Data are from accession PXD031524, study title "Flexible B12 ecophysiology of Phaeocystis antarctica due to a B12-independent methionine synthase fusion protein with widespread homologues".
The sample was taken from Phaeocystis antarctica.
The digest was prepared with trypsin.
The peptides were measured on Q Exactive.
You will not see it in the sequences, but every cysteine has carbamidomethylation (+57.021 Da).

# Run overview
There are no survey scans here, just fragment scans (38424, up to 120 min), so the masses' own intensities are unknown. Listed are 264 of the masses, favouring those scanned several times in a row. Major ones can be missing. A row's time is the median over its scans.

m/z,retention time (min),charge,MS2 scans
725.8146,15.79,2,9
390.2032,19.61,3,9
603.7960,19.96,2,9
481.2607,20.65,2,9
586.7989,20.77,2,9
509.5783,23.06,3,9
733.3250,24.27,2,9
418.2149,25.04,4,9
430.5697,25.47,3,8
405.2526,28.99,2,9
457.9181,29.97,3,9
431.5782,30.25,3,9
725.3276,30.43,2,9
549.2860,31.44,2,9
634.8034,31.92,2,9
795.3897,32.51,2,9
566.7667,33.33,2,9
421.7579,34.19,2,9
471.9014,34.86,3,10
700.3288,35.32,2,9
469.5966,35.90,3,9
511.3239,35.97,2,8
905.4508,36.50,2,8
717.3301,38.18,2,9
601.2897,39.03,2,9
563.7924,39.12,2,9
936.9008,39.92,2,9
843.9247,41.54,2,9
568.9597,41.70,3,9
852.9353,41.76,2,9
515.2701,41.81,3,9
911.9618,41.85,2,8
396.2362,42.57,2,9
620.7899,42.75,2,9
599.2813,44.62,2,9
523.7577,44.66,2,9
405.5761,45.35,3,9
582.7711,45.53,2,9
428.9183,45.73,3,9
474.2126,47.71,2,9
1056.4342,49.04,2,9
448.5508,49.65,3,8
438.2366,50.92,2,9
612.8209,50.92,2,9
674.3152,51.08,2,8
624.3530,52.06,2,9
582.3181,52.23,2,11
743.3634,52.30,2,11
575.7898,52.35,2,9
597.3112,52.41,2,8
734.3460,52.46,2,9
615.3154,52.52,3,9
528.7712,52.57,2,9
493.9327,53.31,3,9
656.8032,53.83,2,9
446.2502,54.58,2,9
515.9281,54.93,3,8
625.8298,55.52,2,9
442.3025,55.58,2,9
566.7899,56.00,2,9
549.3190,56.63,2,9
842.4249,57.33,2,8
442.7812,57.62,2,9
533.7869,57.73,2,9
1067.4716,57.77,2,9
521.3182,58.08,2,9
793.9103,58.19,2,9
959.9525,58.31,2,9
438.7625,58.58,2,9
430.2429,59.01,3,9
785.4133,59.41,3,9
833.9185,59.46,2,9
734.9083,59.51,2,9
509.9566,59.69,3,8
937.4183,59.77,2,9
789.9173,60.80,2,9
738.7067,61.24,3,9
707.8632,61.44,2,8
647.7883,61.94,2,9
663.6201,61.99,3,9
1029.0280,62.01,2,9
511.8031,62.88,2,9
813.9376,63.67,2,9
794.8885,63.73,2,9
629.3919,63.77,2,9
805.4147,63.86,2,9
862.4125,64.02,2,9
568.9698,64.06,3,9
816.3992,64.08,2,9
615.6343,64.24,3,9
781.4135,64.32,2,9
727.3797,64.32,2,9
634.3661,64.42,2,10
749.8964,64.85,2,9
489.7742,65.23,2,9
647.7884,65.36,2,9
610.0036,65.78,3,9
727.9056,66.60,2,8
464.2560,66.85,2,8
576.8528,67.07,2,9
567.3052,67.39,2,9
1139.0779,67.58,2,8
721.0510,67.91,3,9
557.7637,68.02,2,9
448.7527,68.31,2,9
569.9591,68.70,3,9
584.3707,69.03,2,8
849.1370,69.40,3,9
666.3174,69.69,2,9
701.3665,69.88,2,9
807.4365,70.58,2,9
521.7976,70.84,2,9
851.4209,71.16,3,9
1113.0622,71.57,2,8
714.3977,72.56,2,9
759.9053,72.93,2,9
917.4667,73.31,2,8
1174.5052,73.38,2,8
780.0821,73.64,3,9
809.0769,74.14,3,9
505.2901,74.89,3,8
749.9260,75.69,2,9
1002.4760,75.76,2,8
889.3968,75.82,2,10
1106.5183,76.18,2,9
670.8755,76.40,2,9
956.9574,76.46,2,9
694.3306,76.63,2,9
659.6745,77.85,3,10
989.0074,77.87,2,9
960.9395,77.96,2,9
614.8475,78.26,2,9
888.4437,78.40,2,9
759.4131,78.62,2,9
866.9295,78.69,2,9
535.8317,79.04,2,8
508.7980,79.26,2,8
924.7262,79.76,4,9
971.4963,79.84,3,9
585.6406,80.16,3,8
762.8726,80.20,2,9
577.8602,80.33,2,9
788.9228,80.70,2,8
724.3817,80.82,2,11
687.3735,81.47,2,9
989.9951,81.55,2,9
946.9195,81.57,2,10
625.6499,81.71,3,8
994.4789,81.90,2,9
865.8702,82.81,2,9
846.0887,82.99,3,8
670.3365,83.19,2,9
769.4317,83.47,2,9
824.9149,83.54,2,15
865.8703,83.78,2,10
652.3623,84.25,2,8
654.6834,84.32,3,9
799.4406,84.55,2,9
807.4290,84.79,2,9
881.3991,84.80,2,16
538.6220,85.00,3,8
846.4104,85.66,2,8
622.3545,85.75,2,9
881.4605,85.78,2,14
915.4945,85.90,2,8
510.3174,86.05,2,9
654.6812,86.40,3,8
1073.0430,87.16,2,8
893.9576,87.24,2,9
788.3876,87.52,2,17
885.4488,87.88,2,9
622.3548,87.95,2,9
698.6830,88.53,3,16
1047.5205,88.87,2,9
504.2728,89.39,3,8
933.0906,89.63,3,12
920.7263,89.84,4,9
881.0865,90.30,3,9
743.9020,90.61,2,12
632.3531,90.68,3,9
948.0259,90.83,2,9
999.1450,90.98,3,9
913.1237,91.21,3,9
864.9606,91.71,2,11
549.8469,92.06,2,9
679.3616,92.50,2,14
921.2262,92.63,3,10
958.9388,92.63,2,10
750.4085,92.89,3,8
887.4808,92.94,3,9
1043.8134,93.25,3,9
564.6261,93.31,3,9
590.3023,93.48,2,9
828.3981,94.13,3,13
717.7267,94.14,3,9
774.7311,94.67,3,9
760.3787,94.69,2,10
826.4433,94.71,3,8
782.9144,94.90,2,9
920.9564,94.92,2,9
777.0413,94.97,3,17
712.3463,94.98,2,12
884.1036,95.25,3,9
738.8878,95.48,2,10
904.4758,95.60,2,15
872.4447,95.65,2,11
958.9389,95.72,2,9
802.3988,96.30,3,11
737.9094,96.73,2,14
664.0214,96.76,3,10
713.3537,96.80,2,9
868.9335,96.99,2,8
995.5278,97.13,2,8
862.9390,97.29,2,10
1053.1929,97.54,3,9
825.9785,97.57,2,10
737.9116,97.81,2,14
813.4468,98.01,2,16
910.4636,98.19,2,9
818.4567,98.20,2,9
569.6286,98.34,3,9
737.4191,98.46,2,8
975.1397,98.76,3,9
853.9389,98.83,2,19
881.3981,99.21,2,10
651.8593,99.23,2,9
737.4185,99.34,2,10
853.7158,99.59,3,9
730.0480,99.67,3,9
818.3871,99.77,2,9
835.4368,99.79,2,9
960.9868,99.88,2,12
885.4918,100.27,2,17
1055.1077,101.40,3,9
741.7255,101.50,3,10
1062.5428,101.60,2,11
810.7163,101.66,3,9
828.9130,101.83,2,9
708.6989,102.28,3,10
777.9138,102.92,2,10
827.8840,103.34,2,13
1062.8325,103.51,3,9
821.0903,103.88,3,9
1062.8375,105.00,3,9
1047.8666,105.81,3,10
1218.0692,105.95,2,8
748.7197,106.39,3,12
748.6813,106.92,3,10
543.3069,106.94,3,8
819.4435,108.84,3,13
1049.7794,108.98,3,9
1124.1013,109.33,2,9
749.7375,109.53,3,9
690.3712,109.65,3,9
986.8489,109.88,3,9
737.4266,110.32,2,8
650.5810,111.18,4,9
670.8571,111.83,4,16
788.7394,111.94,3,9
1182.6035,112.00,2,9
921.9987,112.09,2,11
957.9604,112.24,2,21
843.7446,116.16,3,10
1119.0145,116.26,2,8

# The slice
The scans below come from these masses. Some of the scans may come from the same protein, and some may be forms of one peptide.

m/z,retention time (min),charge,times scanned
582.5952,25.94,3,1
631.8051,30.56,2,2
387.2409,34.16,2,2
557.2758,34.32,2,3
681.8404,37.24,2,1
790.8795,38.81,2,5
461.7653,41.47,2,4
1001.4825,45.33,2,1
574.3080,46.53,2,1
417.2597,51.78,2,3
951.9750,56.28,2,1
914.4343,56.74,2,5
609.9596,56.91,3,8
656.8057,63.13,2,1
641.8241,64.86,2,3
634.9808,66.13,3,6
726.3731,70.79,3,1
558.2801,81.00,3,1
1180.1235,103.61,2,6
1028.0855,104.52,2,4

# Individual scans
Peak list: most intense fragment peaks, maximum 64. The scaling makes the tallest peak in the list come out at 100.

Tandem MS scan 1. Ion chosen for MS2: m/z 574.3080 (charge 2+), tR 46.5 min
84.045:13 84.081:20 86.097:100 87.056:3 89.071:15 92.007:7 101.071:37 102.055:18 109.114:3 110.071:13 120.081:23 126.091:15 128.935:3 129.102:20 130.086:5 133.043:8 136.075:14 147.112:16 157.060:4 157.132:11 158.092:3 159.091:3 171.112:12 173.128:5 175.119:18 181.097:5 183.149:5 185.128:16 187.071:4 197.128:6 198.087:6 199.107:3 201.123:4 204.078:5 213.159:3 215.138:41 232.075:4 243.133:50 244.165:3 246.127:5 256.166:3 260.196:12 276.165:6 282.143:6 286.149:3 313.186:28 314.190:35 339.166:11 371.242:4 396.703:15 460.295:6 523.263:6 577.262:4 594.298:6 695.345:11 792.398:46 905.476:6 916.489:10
Top candidate: LELPTAGYQR [secure, 99%]
Peak annotations: 175.12 (y1), 523.26 (y4), 594.30 (y5), 695.35 (y6), 792.40 (y7), 396.70 (y7++), 905.48 (y8), 243.13 (b2), 158.09 (y1-NH3), 286.15 (y2-NH3), 215.14 (a2), 171.11 (internal PT-CO), 181.10 (internal PT-H2O), 199.11 (internal PT), 84.05 (imm(E-H2O)), 86.10 (imm(L/I)), 101.07 (imm(Q)), 102.06 (imm(E)), 136.08 (imm(Y))

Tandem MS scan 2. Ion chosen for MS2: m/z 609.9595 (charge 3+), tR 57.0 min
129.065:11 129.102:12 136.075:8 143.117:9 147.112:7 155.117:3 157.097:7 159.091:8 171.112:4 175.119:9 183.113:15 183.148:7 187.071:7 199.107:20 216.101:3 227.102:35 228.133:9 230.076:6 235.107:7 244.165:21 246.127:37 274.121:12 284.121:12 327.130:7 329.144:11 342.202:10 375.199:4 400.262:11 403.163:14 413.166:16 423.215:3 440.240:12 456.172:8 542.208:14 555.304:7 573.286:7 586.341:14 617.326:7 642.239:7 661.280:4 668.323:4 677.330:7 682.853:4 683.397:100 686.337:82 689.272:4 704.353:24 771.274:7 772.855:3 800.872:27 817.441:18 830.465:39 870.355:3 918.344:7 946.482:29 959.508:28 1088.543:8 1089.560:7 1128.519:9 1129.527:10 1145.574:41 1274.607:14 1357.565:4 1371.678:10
Top candidate: GAVGGDPEGEEFPWRPK [secure, 99%]
Peak annotations: 147.11 (y1), 244.17 (y2), 400.26 (y3), 586.34 (y4), 683.40 (y5), 342.20 (y5++), 830.47 (y6), 959.51 (y7), 1088.54 (y8), 1145.57 (y9), 573.29 (y9++), 1274.61 (y10), 1371.68 (y11), 686.34 (y11++), 800.87 (y14++), 129.07 (b2), 228.13 (b3), 129.10 (y1-H2O), 677.33 (y11-H2O++), 143.12 (internal AV-CO), 157.10 (internal VG), 171.11 (internal AV), 187.07 (internal EG), 199.11 (internal PE-CO), 227.10 (internal PE), 230.08 (internal GGD), 284.12 (internal PEG), 327.13 (internal GGDP), 329.14 (internal VGGD), 413.17 (internal PEGE), 440.24 (internal PWR), 542.21 (internal PEGEE), 689.27 (internal PEGEEF), 159.09 (imm(W))

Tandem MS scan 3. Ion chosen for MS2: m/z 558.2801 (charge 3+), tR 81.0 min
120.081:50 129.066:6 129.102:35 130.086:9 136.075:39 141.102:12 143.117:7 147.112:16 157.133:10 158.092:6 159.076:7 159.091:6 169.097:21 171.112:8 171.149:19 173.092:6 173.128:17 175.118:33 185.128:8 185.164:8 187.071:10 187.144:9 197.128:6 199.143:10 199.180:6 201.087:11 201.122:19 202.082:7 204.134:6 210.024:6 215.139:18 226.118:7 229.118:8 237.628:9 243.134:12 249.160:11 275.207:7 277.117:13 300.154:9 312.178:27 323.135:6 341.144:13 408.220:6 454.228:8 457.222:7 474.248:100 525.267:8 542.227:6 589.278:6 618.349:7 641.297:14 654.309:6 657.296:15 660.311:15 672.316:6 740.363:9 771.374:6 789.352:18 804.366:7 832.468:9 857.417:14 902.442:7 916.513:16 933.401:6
Top candidate: EQTIAEVLEADPAMR [secure, 99%]
Peak annotations: 175.12 (y1), 474.25 (y4), 237.63 (y4++), 589.28 (y5), 660.31 (y6), 789.35 (y7), 902.44 (y8), 672.32 (b6), 158.09 (y1-NH3), 457.22 (y4-NH3), 229.12 (y4-NH3++), 341.14 (b3-H2O), 454.23 (b4-H2O), 525.27 (b5-H2O), 654.31 (b6-H2O), 300.15 (internal AEV)

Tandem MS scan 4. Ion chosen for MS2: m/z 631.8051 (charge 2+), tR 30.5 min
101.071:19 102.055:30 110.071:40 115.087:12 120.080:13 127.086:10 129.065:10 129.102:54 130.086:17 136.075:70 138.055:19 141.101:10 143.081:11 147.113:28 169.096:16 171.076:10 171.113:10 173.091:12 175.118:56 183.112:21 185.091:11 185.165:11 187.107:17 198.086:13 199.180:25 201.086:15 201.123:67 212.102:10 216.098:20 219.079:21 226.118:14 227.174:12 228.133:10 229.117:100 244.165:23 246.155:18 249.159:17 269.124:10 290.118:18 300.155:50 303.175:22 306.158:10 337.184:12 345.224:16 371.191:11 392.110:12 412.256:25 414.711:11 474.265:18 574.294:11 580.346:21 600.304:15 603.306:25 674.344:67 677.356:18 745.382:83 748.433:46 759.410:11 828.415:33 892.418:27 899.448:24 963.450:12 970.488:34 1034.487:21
Top candidate: VEAAM[Oxidation]AAEEVAR [secure, 99%]
Peak annotations: 175.12 (y1), 246.16 (y2), 345.22 (y3), 474.27 (y4), 603.31 (y5), 674.34 (y6), 745.38 (y7), 892.42 (y8), 963.45 (y9), 1034.49 (y10), 229.12 (b2), 300.16 (b3), 371.19 (b4), 828.42 (y8-CH4SO), 970.49 (y10-CH4SO), 201.12 (a2), 290.12 (internal AAM[Oxidation]), 102.06 (imm(E))

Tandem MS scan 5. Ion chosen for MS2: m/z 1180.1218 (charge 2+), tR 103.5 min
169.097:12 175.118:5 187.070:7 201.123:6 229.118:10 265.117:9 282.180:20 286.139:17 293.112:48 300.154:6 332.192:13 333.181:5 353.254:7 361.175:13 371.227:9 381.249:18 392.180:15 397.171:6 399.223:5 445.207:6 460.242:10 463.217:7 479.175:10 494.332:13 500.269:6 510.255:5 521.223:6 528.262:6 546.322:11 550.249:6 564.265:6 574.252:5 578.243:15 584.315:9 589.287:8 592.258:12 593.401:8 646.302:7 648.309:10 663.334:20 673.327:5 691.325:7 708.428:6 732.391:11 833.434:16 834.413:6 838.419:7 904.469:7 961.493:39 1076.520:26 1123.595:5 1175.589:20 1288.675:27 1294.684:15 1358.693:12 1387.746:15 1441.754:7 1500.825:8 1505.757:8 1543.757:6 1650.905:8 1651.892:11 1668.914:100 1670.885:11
Top candidate: unassigned

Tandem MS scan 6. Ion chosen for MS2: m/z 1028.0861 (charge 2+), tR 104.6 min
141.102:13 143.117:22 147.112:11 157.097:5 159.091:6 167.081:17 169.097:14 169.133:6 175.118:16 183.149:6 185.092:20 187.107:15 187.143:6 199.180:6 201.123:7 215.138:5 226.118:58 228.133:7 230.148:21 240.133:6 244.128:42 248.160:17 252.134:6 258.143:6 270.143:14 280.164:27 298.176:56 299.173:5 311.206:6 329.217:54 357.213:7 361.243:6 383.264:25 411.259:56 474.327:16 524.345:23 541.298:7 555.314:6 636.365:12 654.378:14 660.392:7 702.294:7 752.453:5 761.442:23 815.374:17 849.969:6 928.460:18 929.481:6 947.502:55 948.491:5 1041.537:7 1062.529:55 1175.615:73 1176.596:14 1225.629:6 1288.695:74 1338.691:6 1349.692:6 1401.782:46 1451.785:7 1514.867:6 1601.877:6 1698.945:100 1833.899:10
Top candidate: no reliable match

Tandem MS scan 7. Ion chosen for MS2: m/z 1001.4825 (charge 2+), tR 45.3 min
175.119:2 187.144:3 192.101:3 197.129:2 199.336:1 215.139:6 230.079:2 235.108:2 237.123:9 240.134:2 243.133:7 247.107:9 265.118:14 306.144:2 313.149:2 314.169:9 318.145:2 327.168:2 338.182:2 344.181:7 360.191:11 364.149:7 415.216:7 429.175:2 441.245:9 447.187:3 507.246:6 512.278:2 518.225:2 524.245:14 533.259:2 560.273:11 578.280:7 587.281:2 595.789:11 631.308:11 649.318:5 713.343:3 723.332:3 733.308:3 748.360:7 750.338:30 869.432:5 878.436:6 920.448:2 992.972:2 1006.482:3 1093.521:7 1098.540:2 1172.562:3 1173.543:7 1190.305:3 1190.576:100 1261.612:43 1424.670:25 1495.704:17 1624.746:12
Top candidate: ELVHDFYNSRYASCLK [favoured, 70%]; else other [outside chance, 30%]
Peak annotations: 1098.54 (y9), 243.13 (b2), 1261.61 (b10), 631.31 (b10++), 1424.67 (b11), 1495.70 (b12), 748.36 (b12++), 215.14 (a2), 992.97 (precursor-NH3++)

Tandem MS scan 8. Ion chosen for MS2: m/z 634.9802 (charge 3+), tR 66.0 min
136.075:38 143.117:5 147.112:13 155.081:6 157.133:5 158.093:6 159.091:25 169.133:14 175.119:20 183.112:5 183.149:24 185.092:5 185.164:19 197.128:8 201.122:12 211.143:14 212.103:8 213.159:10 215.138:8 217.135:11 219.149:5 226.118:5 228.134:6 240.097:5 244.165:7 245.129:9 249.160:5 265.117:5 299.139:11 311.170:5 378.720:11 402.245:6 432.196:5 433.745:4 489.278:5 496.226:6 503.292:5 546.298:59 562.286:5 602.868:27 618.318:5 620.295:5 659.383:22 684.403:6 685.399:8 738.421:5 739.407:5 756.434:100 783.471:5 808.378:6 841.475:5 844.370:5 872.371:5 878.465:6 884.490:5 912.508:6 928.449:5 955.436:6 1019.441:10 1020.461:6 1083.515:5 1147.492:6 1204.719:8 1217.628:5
Top candidate: APGIYAPTIEGQEQCIR [uncertain, 60%]; else other [uncertain, 40%]
Peak annotations: 175.12 (y1), 1019.44 (y8), 226.12 (b3), 884.49 (b9), 158.09 (y1-NH3), 136.08 (imm(Y))

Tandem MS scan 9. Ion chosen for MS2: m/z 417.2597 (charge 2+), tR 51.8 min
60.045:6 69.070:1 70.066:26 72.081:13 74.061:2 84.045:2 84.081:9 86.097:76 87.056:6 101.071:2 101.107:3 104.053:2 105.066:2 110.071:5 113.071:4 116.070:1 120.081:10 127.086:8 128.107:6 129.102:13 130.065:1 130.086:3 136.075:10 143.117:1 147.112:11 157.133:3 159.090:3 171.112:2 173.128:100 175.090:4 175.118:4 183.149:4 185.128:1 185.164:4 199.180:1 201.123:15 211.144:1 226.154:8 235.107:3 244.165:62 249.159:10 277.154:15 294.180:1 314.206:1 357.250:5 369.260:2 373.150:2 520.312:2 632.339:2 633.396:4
Top candidate: SLYLLPK [probable, 85%]; else other [outside chance, 15%]
Peak annotations: 147.11 (y1), 244.17 (y2), 357.25 (y3), 633.40 (y5), 201.12 (b2), 129.10 (y1-H2O), 130.09 (y1-NH3), 226.15 (y2-H2O), 60.05 (a1), 173.13 (a2), 183.15 (internal LP-CO), 211.14 (internal LP), 249.16 (internal LY-CO), 277.15 (internal LY), 70.07 (imm(P)), 84.08 (imm(K-NH3)), 86.10 (imm(L/I)), 101.11 (imm(K)), 136.08 (imm(Y))

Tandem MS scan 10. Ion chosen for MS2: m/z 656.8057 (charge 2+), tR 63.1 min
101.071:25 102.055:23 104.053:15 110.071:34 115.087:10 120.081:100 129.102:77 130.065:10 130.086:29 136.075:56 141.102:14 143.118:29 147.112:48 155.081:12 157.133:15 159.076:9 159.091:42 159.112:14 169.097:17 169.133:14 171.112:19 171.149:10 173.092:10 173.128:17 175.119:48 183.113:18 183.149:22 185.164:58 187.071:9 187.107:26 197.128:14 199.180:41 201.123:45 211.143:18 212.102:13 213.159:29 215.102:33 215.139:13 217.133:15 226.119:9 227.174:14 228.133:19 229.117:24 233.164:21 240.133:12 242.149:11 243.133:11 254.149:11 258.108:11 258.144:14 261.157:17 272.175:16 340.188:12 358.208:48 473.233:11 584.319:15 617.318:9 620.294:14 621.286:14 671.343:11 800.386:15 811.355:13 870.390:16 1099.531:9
Top candidate: VDVESYFDPNK [secure, 99%]
Peak annotations: 147.11 (y1), 261.16 (y2), 358.21 (y3), 473.23 (y4), 620.29 (y5), 870.39 (y7), 215.10 (b2), 129.10 (y1-H2O), 130.09 (y1-NH3), 187.11 (a2), 102.06 (imm(E)), 120.08 (imm(F)), 136.08 (imm(Y))

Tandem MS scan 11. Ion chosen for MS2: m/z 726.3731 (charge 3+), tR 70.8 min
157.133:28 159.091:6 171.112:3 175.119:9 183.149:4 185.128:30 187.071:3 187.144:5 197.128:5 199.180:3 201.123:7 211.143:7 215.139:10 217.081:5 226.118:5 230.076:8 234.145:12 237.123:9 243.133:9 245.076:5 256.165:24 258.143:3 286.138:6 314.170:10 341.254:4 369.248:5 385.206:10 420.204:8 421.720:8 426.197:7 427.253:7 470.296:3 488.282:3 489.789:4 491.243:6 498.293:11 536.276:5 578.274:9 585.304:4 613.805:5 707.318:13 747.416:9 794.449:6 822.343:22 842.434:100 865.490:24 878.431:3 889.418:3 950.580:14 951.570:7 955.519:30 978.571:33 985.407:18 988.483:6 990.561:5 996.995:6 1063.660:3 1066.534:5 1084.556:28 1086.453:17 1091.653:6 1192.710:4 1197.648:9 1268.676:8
Top candidate: AIADRPIAGLLTYDESAGESK [secure, 98%]
Peak annotations: 234.15 (y2), 420.20 (y4), 491.24 (y5), 578.27 (y6), 707.32 (y7), 822.34 (y8), 985.41 (y9), 1086.45 (y10), 997.00 (y19++), 185.13 (b2), 256.17 (b3), 865.49 (b9), 978.57 (b10), 489.79 (b10++), 1091.65 (b11), 1192.71 (b12), 237.12 (y5-H2O++), 988.48 (y19-NH3++), 157.13 (a2), 950.58 (a10), 1063.66 (a11), 171.11 (internal GL), 183.15 (internal PI-CO), 187.07 (internal AD), 187.14 (internal LT-CO), 197.13 (internal LT-H2O), 211.14 (internal PI), 215.14 (internal LT), 217.08 (internal ES), 245.08 (internal DE)

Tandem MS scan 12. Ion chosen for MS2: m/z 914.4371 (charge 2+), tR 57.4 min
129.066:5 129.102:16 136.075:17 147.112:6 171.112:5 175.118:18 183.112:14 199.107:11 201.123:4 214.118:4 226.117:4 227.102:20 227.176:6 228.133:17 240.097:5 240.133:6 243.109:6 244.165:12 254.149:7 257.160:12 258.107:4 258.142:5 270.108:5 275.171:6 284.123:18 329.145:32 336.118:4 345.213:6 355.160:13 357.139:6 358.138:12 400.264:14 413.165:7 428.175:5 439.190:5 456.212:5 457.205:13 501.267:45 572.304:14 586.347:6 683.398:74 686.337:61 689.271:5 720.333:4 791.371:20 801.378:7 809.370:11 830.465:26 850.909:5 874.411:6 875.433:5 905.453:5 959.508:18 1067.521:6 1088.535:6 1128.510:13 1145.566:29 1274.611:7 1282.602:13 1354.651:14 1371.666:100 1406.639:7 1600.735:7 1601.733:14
The same neutral mass as scan 2, at another charge and at about the same time. Shared peaks include that scan's y4, y5, y6, y7, y9, y10, y11 and y11++.
Top candidate: GAVGGDPEGEEFPWRPK [secure, 99%]
Peak annotations: 147.11 (y1), 244.17 (y2), 400.26 (y3), 586.35 (y4), 683.40 (y5), 830.47 (y6), 959.51 (y7), 1145.57 (y9), 1274.61 (y10), 1371.67 (y11), 686.34 (y11++), 1600.74 (y14), 129.07 (b2), 228.13 (b3), 457.21 (b6), 129.10 (y1-H2O), 1354.65 (y11-NH3), 439.19 (b6-H2O), 171.11 (internal AV), 199.11 (internal PE-CO), 214.12 (internal VGG), 227.10 (internal PE), 270.11 (internal GDP), 284.12 (internal PEG), 329.15 (internal VGGD), 413.17 (internal PEGE)

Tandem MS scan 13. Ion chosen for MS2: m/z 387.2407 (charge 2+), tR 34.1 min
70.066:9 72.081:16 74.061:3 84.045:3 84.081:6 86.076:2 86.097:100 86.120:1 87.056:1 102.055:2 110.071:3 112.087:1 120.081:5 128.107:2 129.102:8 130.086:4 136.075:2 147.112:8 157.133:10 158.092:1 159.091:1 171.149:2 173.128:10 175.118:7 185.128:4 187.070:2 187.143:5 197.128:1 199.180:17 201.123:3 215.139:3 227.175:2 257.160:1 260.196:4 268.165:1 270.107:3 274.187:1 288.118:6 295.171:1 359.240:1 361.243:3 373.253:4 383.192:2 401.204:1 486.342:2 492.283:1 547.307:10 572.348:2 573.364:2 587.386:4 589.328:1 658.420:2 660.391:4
Top candidate: LLGETLK [secure, 98%]
Peak annotations: 147.11 (y1), 260.20 (y2), 361.24 (y3), 547.31 (y5), 660.39 (y6), 227.18 (b2), 129.10 (y1-H2O), 130.09 (y1-NH3), 199.18 (a2), 187.07 (internal GE), 187.14 (internal TL-CO), 197.13 (internal TL-H2O), 215.14 (internal TL), 270.11 (internal GET-H2O), 288.12 (internal GET), 401.20 (internal LGET), 74.06 (imm(T)), 84.05 (imm(E-H2O)), 84.08 (imm(K-NH3)), 86.10 (imm(L/I)), 102.06 (imm(E))

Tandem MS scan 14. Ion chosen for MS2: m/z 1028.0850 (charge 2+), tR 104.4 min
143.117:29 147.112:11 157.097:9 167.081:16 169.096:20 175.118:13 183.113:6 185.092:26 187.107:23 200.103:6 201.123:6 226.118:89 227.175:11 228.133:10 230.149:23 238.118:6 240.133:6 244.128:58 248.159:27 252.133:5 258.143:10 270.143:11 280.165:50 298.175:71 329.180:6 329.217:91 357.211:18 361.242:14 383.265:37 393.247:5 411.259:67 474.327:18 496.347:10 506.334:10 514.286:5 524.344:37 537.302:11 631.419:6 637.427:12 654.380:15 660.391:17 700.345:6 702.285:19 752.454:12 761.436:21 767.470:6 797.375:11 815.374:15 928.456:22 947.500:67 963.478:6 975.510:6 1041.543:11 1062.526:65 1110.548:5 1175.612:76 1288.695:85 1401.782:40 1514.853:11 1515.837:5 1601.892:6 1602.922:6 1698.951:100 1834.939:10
Top candidate: no peptide assigned

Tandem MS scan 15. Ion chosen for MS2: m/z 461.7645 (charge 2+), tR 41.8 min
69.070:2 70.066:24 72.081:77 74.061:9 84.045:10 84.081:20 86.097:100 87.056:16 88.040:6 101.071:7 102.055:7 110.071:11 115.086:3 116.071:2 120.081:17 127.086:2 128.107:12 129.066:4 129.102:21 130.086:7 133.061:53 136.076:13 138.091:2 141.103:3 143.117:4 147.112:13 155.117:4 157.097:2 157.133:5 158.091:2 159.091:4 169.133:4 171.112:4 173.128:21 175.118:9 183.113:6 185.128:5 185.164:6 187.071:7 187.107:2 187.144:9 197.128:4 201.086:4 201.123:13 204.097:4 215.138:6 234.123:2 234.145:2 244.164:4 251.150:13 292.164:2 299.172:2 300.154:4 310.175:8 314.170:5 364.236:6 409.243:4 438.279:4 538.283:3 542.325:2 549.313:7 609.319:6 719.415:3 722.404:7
Top candidate: VTLAEVYK [secure, 99%]
Peak annotations: 147.11 (y1), 310.18 (y2), 409.24 (y3), 538.28 (y4), 609.32 (y5), 722.40 (y6), 201.12 (b2), 129.10 (y1-H2O), 130.09 (y1-NH3), 292.16 (y2-H2O), 183.11 (b2-H2O), 173.13 (a2), 157.13 (internal LA-CO), 185.13 (internal LA), 187.14 (internal TL-CO), 197.13 (internal TL-H2O), 201.09 (internal AE), 215.14 (internal TL), 300.15 (internal AEV), 314.17 (internal LAE), 72.08 (imm(V)), 74.06 (imm(T)), 84.05 (imm(E-H2O)), 84.08 (imm(K-NH3)), 86.10 (imm(L/I)), 102.06 (imm(E)), 136.08 (imm(Y))

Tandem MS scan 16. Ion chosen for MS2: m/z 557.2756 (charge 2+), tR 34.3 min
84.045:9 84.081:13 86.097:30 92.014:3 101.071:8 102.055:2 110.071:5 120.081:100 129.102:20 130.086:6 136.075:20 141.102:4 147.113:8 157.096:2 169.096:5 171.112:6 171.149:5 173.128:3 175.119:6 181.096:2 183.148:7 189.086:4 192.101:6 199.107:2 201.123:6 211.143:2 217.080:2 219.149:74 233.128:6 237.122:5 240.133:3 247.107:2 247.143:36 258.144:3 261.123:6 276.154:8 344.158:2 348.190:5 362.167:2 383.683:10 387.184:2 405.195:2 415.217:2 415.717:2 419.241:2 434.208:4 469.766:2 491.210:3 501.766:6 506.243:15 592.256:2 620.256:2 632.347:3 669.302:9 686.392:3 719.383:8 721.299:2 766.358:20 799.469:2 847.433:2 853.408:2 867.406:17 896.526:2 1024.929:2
Top candidate: FVTPYTEEK [secure, 99%]
Peak annotations: 147.11 (y1), 276.15 (y2), 405.20 (y3), 506.24 (y4), 669.30 (y5), 766.36 (y6), 383.68 (y6++), 867.41 (y7), 434.21 (y7++), 247.14 (b2), 348.19 (b3), 129.10 (y1-H2O), 130.09 (y1-NH3), 258.14 (y2-H2O), 387.18 (y3-H2O), 219.15 (a2), 171.11 (internal TP-CO), 173.13 (internal VT-CO), 181.10 (internal TP-H2O), 199.11 (internal TP), 201.12 (internal VT), 233.13 (internal PY-CO), 261.12 (internal PY), 344.16 (internal TPY-H2O), 362.17 (internal TPY), 491.21 (internal PYTE), 620.26 (internal PYTEE), 84.05 (imm(E-H2O)), 84.08 (imm(K-NH3)), 102.06 (imm(E)), 120.08 (imm(F)), 136.08 (imm(Y))

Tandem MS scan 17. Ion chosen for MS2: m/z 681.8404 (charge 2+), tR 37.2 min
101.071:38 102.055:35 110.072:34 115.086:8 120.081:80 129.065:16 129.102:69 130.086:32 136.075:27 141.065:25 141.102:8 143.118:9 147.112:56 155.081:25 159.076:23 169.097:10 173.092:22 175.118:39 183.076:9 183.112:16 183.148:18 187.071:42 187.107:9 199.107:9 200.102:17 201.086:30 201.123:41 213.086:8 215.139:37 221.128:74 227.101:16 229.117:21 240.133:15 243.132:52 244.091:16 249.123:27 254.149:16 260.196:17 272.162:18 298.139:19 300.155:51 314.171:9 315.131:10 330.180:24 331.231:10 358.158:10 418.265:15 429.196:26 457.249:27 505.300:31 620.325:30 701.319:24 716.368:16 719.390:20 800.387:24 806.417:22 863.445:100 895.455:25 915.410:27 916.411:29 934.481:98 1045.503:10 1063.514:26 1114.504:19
Top candidate: ADLEAGSVDSSALK [secure, 99%]
Peak annotations: 147.11 (y1), 260.20 (y2), 331.23 (y3), 418.27 (y4), 505.30 (y5), 620.33 (y6), 719.39 (y7), 806.42 (y8), 863.45 (y9), 934.48 (y10), 1063.51 (y11), 187.07 (b2), 300.16 (b3), 429.20 (b4), 129.10 (y1-H2O), 130.09 (y1-NH3), 1045.50 (y11-H2O), 159.08 (a2), 272.16 (a3), 314.17 (internal LEA), 358.16 (internal DLE), 102.06 (imm(E))

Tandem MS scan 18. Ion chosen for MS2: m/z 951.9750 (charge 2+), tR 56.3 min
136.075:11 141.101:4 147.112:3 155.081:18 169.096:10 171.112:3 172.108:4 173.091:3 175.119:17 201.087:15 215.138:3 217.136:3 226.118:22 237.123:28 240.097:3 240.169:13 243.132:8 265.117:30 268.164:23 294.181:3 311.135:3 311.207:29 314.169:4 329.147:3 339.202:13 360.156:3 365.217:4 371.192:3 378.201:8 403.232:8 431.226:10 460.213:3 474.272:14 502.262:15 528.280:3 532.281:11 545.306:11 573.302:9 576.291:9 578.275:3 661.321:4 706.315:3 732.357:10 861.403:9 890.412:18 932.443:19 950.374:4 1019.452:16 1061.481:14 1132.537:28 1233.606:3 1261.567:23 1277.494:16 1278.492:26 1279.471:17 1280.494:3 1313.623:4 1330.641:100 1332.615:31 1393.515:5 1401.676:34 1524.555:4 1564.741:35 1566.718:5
Top candidate: APGIYAPTIEGQEQCIR [secure, 99%]
Peak annotations: 175.12 (y1), 576.29 (y4), 890.41 (y7), 1019.45 (y8), 1132.54 (y9), 1330.64 (y11), 1401.68 (y12), 1564.74 (y13), 169.10 (b2), 226.12 (b3), 339.20 (b4), 502.26 (b5), 573.30 (b6), 1313.62 (y11-NH3), 141.10 (a2), 311.21 (a4), 474.27 (a5), 545.31 (a6), 155.08 (internal PG), 171.11 (internal GI), 215.14 (internal TI), 243.13 (internal IE), 268.16 (internal PGI), 431.23 (internal PGIY), 136.08 (imm(Y))

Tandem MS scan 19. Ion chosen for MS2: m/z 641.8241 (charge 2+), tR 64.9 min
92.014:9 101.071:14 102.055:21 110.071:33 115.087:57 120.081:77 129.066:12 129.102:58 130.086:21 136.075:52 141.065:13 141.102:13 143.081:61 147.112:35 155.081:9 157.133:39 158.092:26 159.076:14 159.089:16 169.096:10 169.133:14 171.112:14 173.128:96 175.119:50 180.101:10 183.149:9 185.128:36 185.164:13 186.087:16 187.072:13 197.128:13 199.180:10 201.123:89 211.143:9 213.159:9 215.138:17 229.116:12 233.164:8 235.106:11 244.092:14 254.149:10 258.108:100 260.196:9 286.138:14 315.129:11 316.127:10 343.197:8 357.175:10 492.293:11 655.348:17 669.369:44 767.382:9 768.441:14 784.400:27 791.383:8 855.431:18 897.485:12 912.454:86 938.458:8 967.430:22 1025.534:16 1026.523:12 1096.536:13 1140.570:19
Top candidate: AAGGEELYFVAR [secure, 99%]
Peak annotations: 175.12 (y1), 492.29 (y4), 655.35 (y5), 768.44 (y6), 897.49 (y7), 1026.52 (y8), 1140.57 (y10), 143.08 (b2), 158.09 (y1-NH3), 115.09 (a2), 186.09 (internal AGG), 244.09 (internal GGE), 315.13 (internal AGGE), 102.06 (imm(E)), 120.08 (imm(F)), 136.08 (imm(Y))

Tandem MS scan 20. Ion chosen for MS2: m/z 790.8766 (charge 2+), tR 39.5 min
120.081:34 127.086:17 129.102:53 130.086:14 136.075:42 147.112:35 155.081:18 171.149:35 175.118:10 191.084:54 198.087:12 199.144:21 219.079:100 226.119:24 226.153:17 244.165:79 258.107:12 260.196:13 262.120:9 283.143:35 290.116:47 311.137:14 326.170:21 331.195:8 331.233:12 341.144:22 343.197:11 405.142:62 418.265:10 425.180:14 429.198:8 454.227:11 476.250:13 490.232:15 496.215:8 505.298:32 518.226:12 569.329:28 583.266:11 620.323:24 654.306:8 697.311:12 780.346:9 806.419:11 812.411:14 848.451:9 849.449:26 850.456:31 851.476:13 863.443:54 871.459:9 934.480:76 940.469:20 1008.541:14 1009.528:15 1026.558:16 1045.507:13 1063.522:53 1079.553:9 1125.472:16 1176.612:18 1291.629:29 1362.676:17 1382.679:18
Compared with scan 17, this peptide measures about 218.07 Da heavier. The peaks in common include scan 17's y3, y4, y5, y6, y8, y9, y10 and y11. Moved by the same mass: scan 17's b2 to 405.14 (b4 here), b3 to 518.23 (b5 here).
Top candidate: M[Oxidation]AADLEAGSVDSSALK [secure, 99%]
Peak annotations: 147.11 (y1), 260.20 (y2), 331.23 (y3), 418.27 (y4), 505.30 (y5), 620.32 (y6), 806.42 (y8), 863.44 (y9), 934.48 (y10), 1063.52 (y11), 1176.61 (y12), 1291.63 (y13), 1362.68 (y14), 219.08 (b2), 290.12 (b3), 405.14 (b4), 518.23 (b5), 129.10 (y1-H2O), 130.09 (y1-NH3), 1045.51 (y11-H2O), 155.08 (b2-CH4SO), 226.12 (b3-CH4SO), 341.14 (b4-CH4SO), 454.23 (b5-CH4SO), 583.27 (b6-CH4SO), 654.31 (b7-CH4SO), 191.08 (a2), 262.12 (a3), 490.23 (a5), 258.11 (internal AAD), 429.20 (internal ADLE)

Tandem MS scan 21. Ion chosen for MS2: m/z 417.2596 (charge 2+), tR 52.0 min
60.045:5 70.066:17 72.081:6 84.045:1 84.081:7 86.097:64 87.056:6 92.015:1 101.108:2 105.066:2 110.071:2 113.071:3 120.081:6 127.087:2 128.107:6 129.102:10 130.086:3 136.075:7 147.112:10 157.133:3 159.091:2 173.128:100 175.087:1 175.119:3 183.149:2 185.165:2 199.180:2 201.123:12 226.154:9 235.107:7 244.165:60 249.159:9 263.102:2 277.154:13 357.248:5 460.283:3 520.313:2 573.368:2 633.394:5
The same precursor as scan 9 and at about the same time. Recurring here: that scan's b2, y1, y2, y3 and y5.
Top candidate: SLYLLPK [probable, 90%]
Peak annotations: 147.11 (y1), 244.17 (y2), 357.25 (y3), 633.39 (y5), 201.12 (b2), 129.10 (y1-H2O), 130.09 (y1-NH3), 226.15 (y2-H2O), 60.05 (a1), 173.13 (a2), 249.16 (internal LY-CO), 277.15 (internal LY), 70.07 (imm(P)), 84.08 (imm(K-NH3)), 86.10 (imm(L/I)), 101.11 (imm(K)), 136.08 (imm(Y))

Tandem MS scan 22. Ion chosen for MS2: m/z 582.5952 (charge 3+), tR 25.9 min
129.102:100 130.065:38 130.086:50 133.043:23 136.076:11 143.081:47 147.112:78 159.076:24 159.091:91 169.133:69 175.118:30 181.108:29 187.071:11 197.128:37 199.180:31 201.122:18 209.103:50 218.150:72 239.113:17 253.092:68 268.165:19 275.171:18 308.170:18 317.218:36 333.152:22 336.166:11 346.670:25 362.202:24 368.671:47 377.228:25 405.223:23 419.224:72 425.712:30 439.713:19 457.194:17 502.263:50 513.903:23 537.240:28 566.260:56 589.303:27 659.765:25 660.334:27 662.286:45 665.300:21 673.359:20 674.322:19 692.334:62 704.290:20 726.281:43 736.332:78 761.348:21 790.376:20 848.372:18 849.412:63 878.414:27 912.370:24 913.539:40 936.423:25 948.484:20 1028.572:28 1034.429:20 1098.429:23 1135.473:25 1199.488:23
Top candidate: AAPVAHTGEWCM[Oxidation]GSGAK [secure, 99%]
Peak annotations: 147.11 (y1), 218.15 (y2), 275.17 (y3), 362.20 (y4), 419.22 (y5), 566.26 (y6), 726.28 (y7), 912.37 (y8), 1098.43 (y10), 1199.49 (y11), 704.29 (y13++), 143.08 (b2), 129.10 (y1-H2O), 130.09 (y1-NH3), 201.12 (y2-NH3), 502.26 (y6-CH4SO), 662.29 (y7-CH4SO), 848.37 (y8-CH4SO), 1034.43 (y10-CH4SO), 1135.47 (y11-CH4SO), 659.77 (y12-H2O++), 268.17 (internal APV), 308.17 (internal VAH), 405.22 (internal PVAH), 133.04 (imm(C(cam))), 159.09 (imm(W))

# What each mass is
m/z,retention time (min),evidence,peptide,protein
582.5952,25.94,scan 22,AAPVAHTGEWCM[Oxidation]GSGAK,Uncharacterized protein (A0A7S0NFP0)
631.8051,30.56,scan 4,VEAAM[Oxidation]AAEEVAR,Plastid lipid-associated protein/fibrillin conserved domain-containing protein (A0A7S0NGC6)
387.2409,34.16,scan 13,LLGETLK,Thioredoxin domain-containing protein (A0A7S0E2L2)
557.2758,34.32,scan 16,FVTPYTEEK,"ATP synthase subunit d, mitochondrial (A0A7S0HXQ8)"
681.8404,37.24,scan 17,ADLEAGSVDSSALK,"ATP synthase subunit d, mitochondrial (A0A7S0HXQ8)"
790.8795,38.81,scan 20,M[Oxidation]AADLEAGSVDSSALK,"ATP synthase subunit d, mitochondrial (A0A7S0HXQ8)"
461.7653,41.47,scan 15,VTLAEVYK,Semialdehyde dehydrogenase dimerisation domain-containing protein (A0A6T7TWS6)
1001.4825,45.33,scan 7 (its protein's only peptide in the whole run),ELVHDFYNSRYASCLK (uncertain),"PCI domain-containing protein (A0A7S0HHU9), if the peptide is right (rests on one peptide)"
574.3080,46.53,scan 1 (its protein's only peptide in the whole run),LELPTAGYQR,Transglutaminase-like domain-containing protein (A0A7S0NGR1) (rests on one peptide)
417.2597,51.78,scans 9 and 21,SLYLLPK,FACT complex subunit SSRP1 (A0A7S0E5U4)
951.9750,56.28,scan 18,APGIYAPTIEGQEQCIR,Ketosynthase family 3 (KS3) domain-containing protein (A0A7S0I5Z8)
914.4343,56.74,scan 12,GAVGGDPEGEEFPWRPK,Thioredoxin domain-containing protein (A0A7S0E2L2)
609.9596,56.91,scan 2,GAVGGDPEGEEFPWRPK,Thioredoxin domain-containing protein (A0A7S0E2L2)
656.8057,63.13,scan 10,VDVESYFDPNK,Ketosynthase family 3 (KS3) domain-containing protein (A0A7S0I5Z8)
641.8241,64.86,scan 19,AAGGEELYFVAR,Thioredoxin domain-containing protein (A0A7S0E2L2)
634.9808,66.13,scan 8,APGIYAPTIEGQEQCIR (uncertain),"Ketosynthase family 3 (KS3) domain-containing protein (A0A7S0I5Z8), if the peptide is right"
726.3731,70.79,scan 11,AIADRPIAGLLTYDESAGESK,Uncharacterized protein (A0A7S0NFP0)
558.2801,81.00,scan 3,EQTIAEVLEADPAMR,"ATP synthase subunit d, mitochondrial (A0A7S0HXQ8)"
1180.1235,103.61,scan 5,no label,-
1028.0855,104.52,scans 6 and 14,no label,-

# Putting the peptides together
- Scans 2, 12, 13 and 19: 3 peptides of Thioredoxin domain-containing protein (PANT1444_LOCUS3038, A0A7S0E2L2). These scans cover residues 6-12, 273-289 and 335-346 of its 411 residues.
- Scans 3, 16, 17 and 20: 4 peptides of ATP synthase subunit d, mitochondrial (PANT1444_LOCUS17895, A0A7S0HXQ8). These scans cover residues 44-68 and 191-205 of its 219 residues.
- Scans 10 and 18: 2 peptides of Ketosynthase family 3 (KS3) domain-containing protein (PANT1444_LOCUS21602, A0A7S0I5Z8). These scans cover residues 76-86 and 337-353 of its 511 residues. Scan 8 may belong here too.
- Scans 11 and 22: 2 peptides of Uncharacterized protein (PANT1444_LOCUS20107, A0A7S0NFP0). These scans cover residues 82-98 and 107-127 of its 412 residues.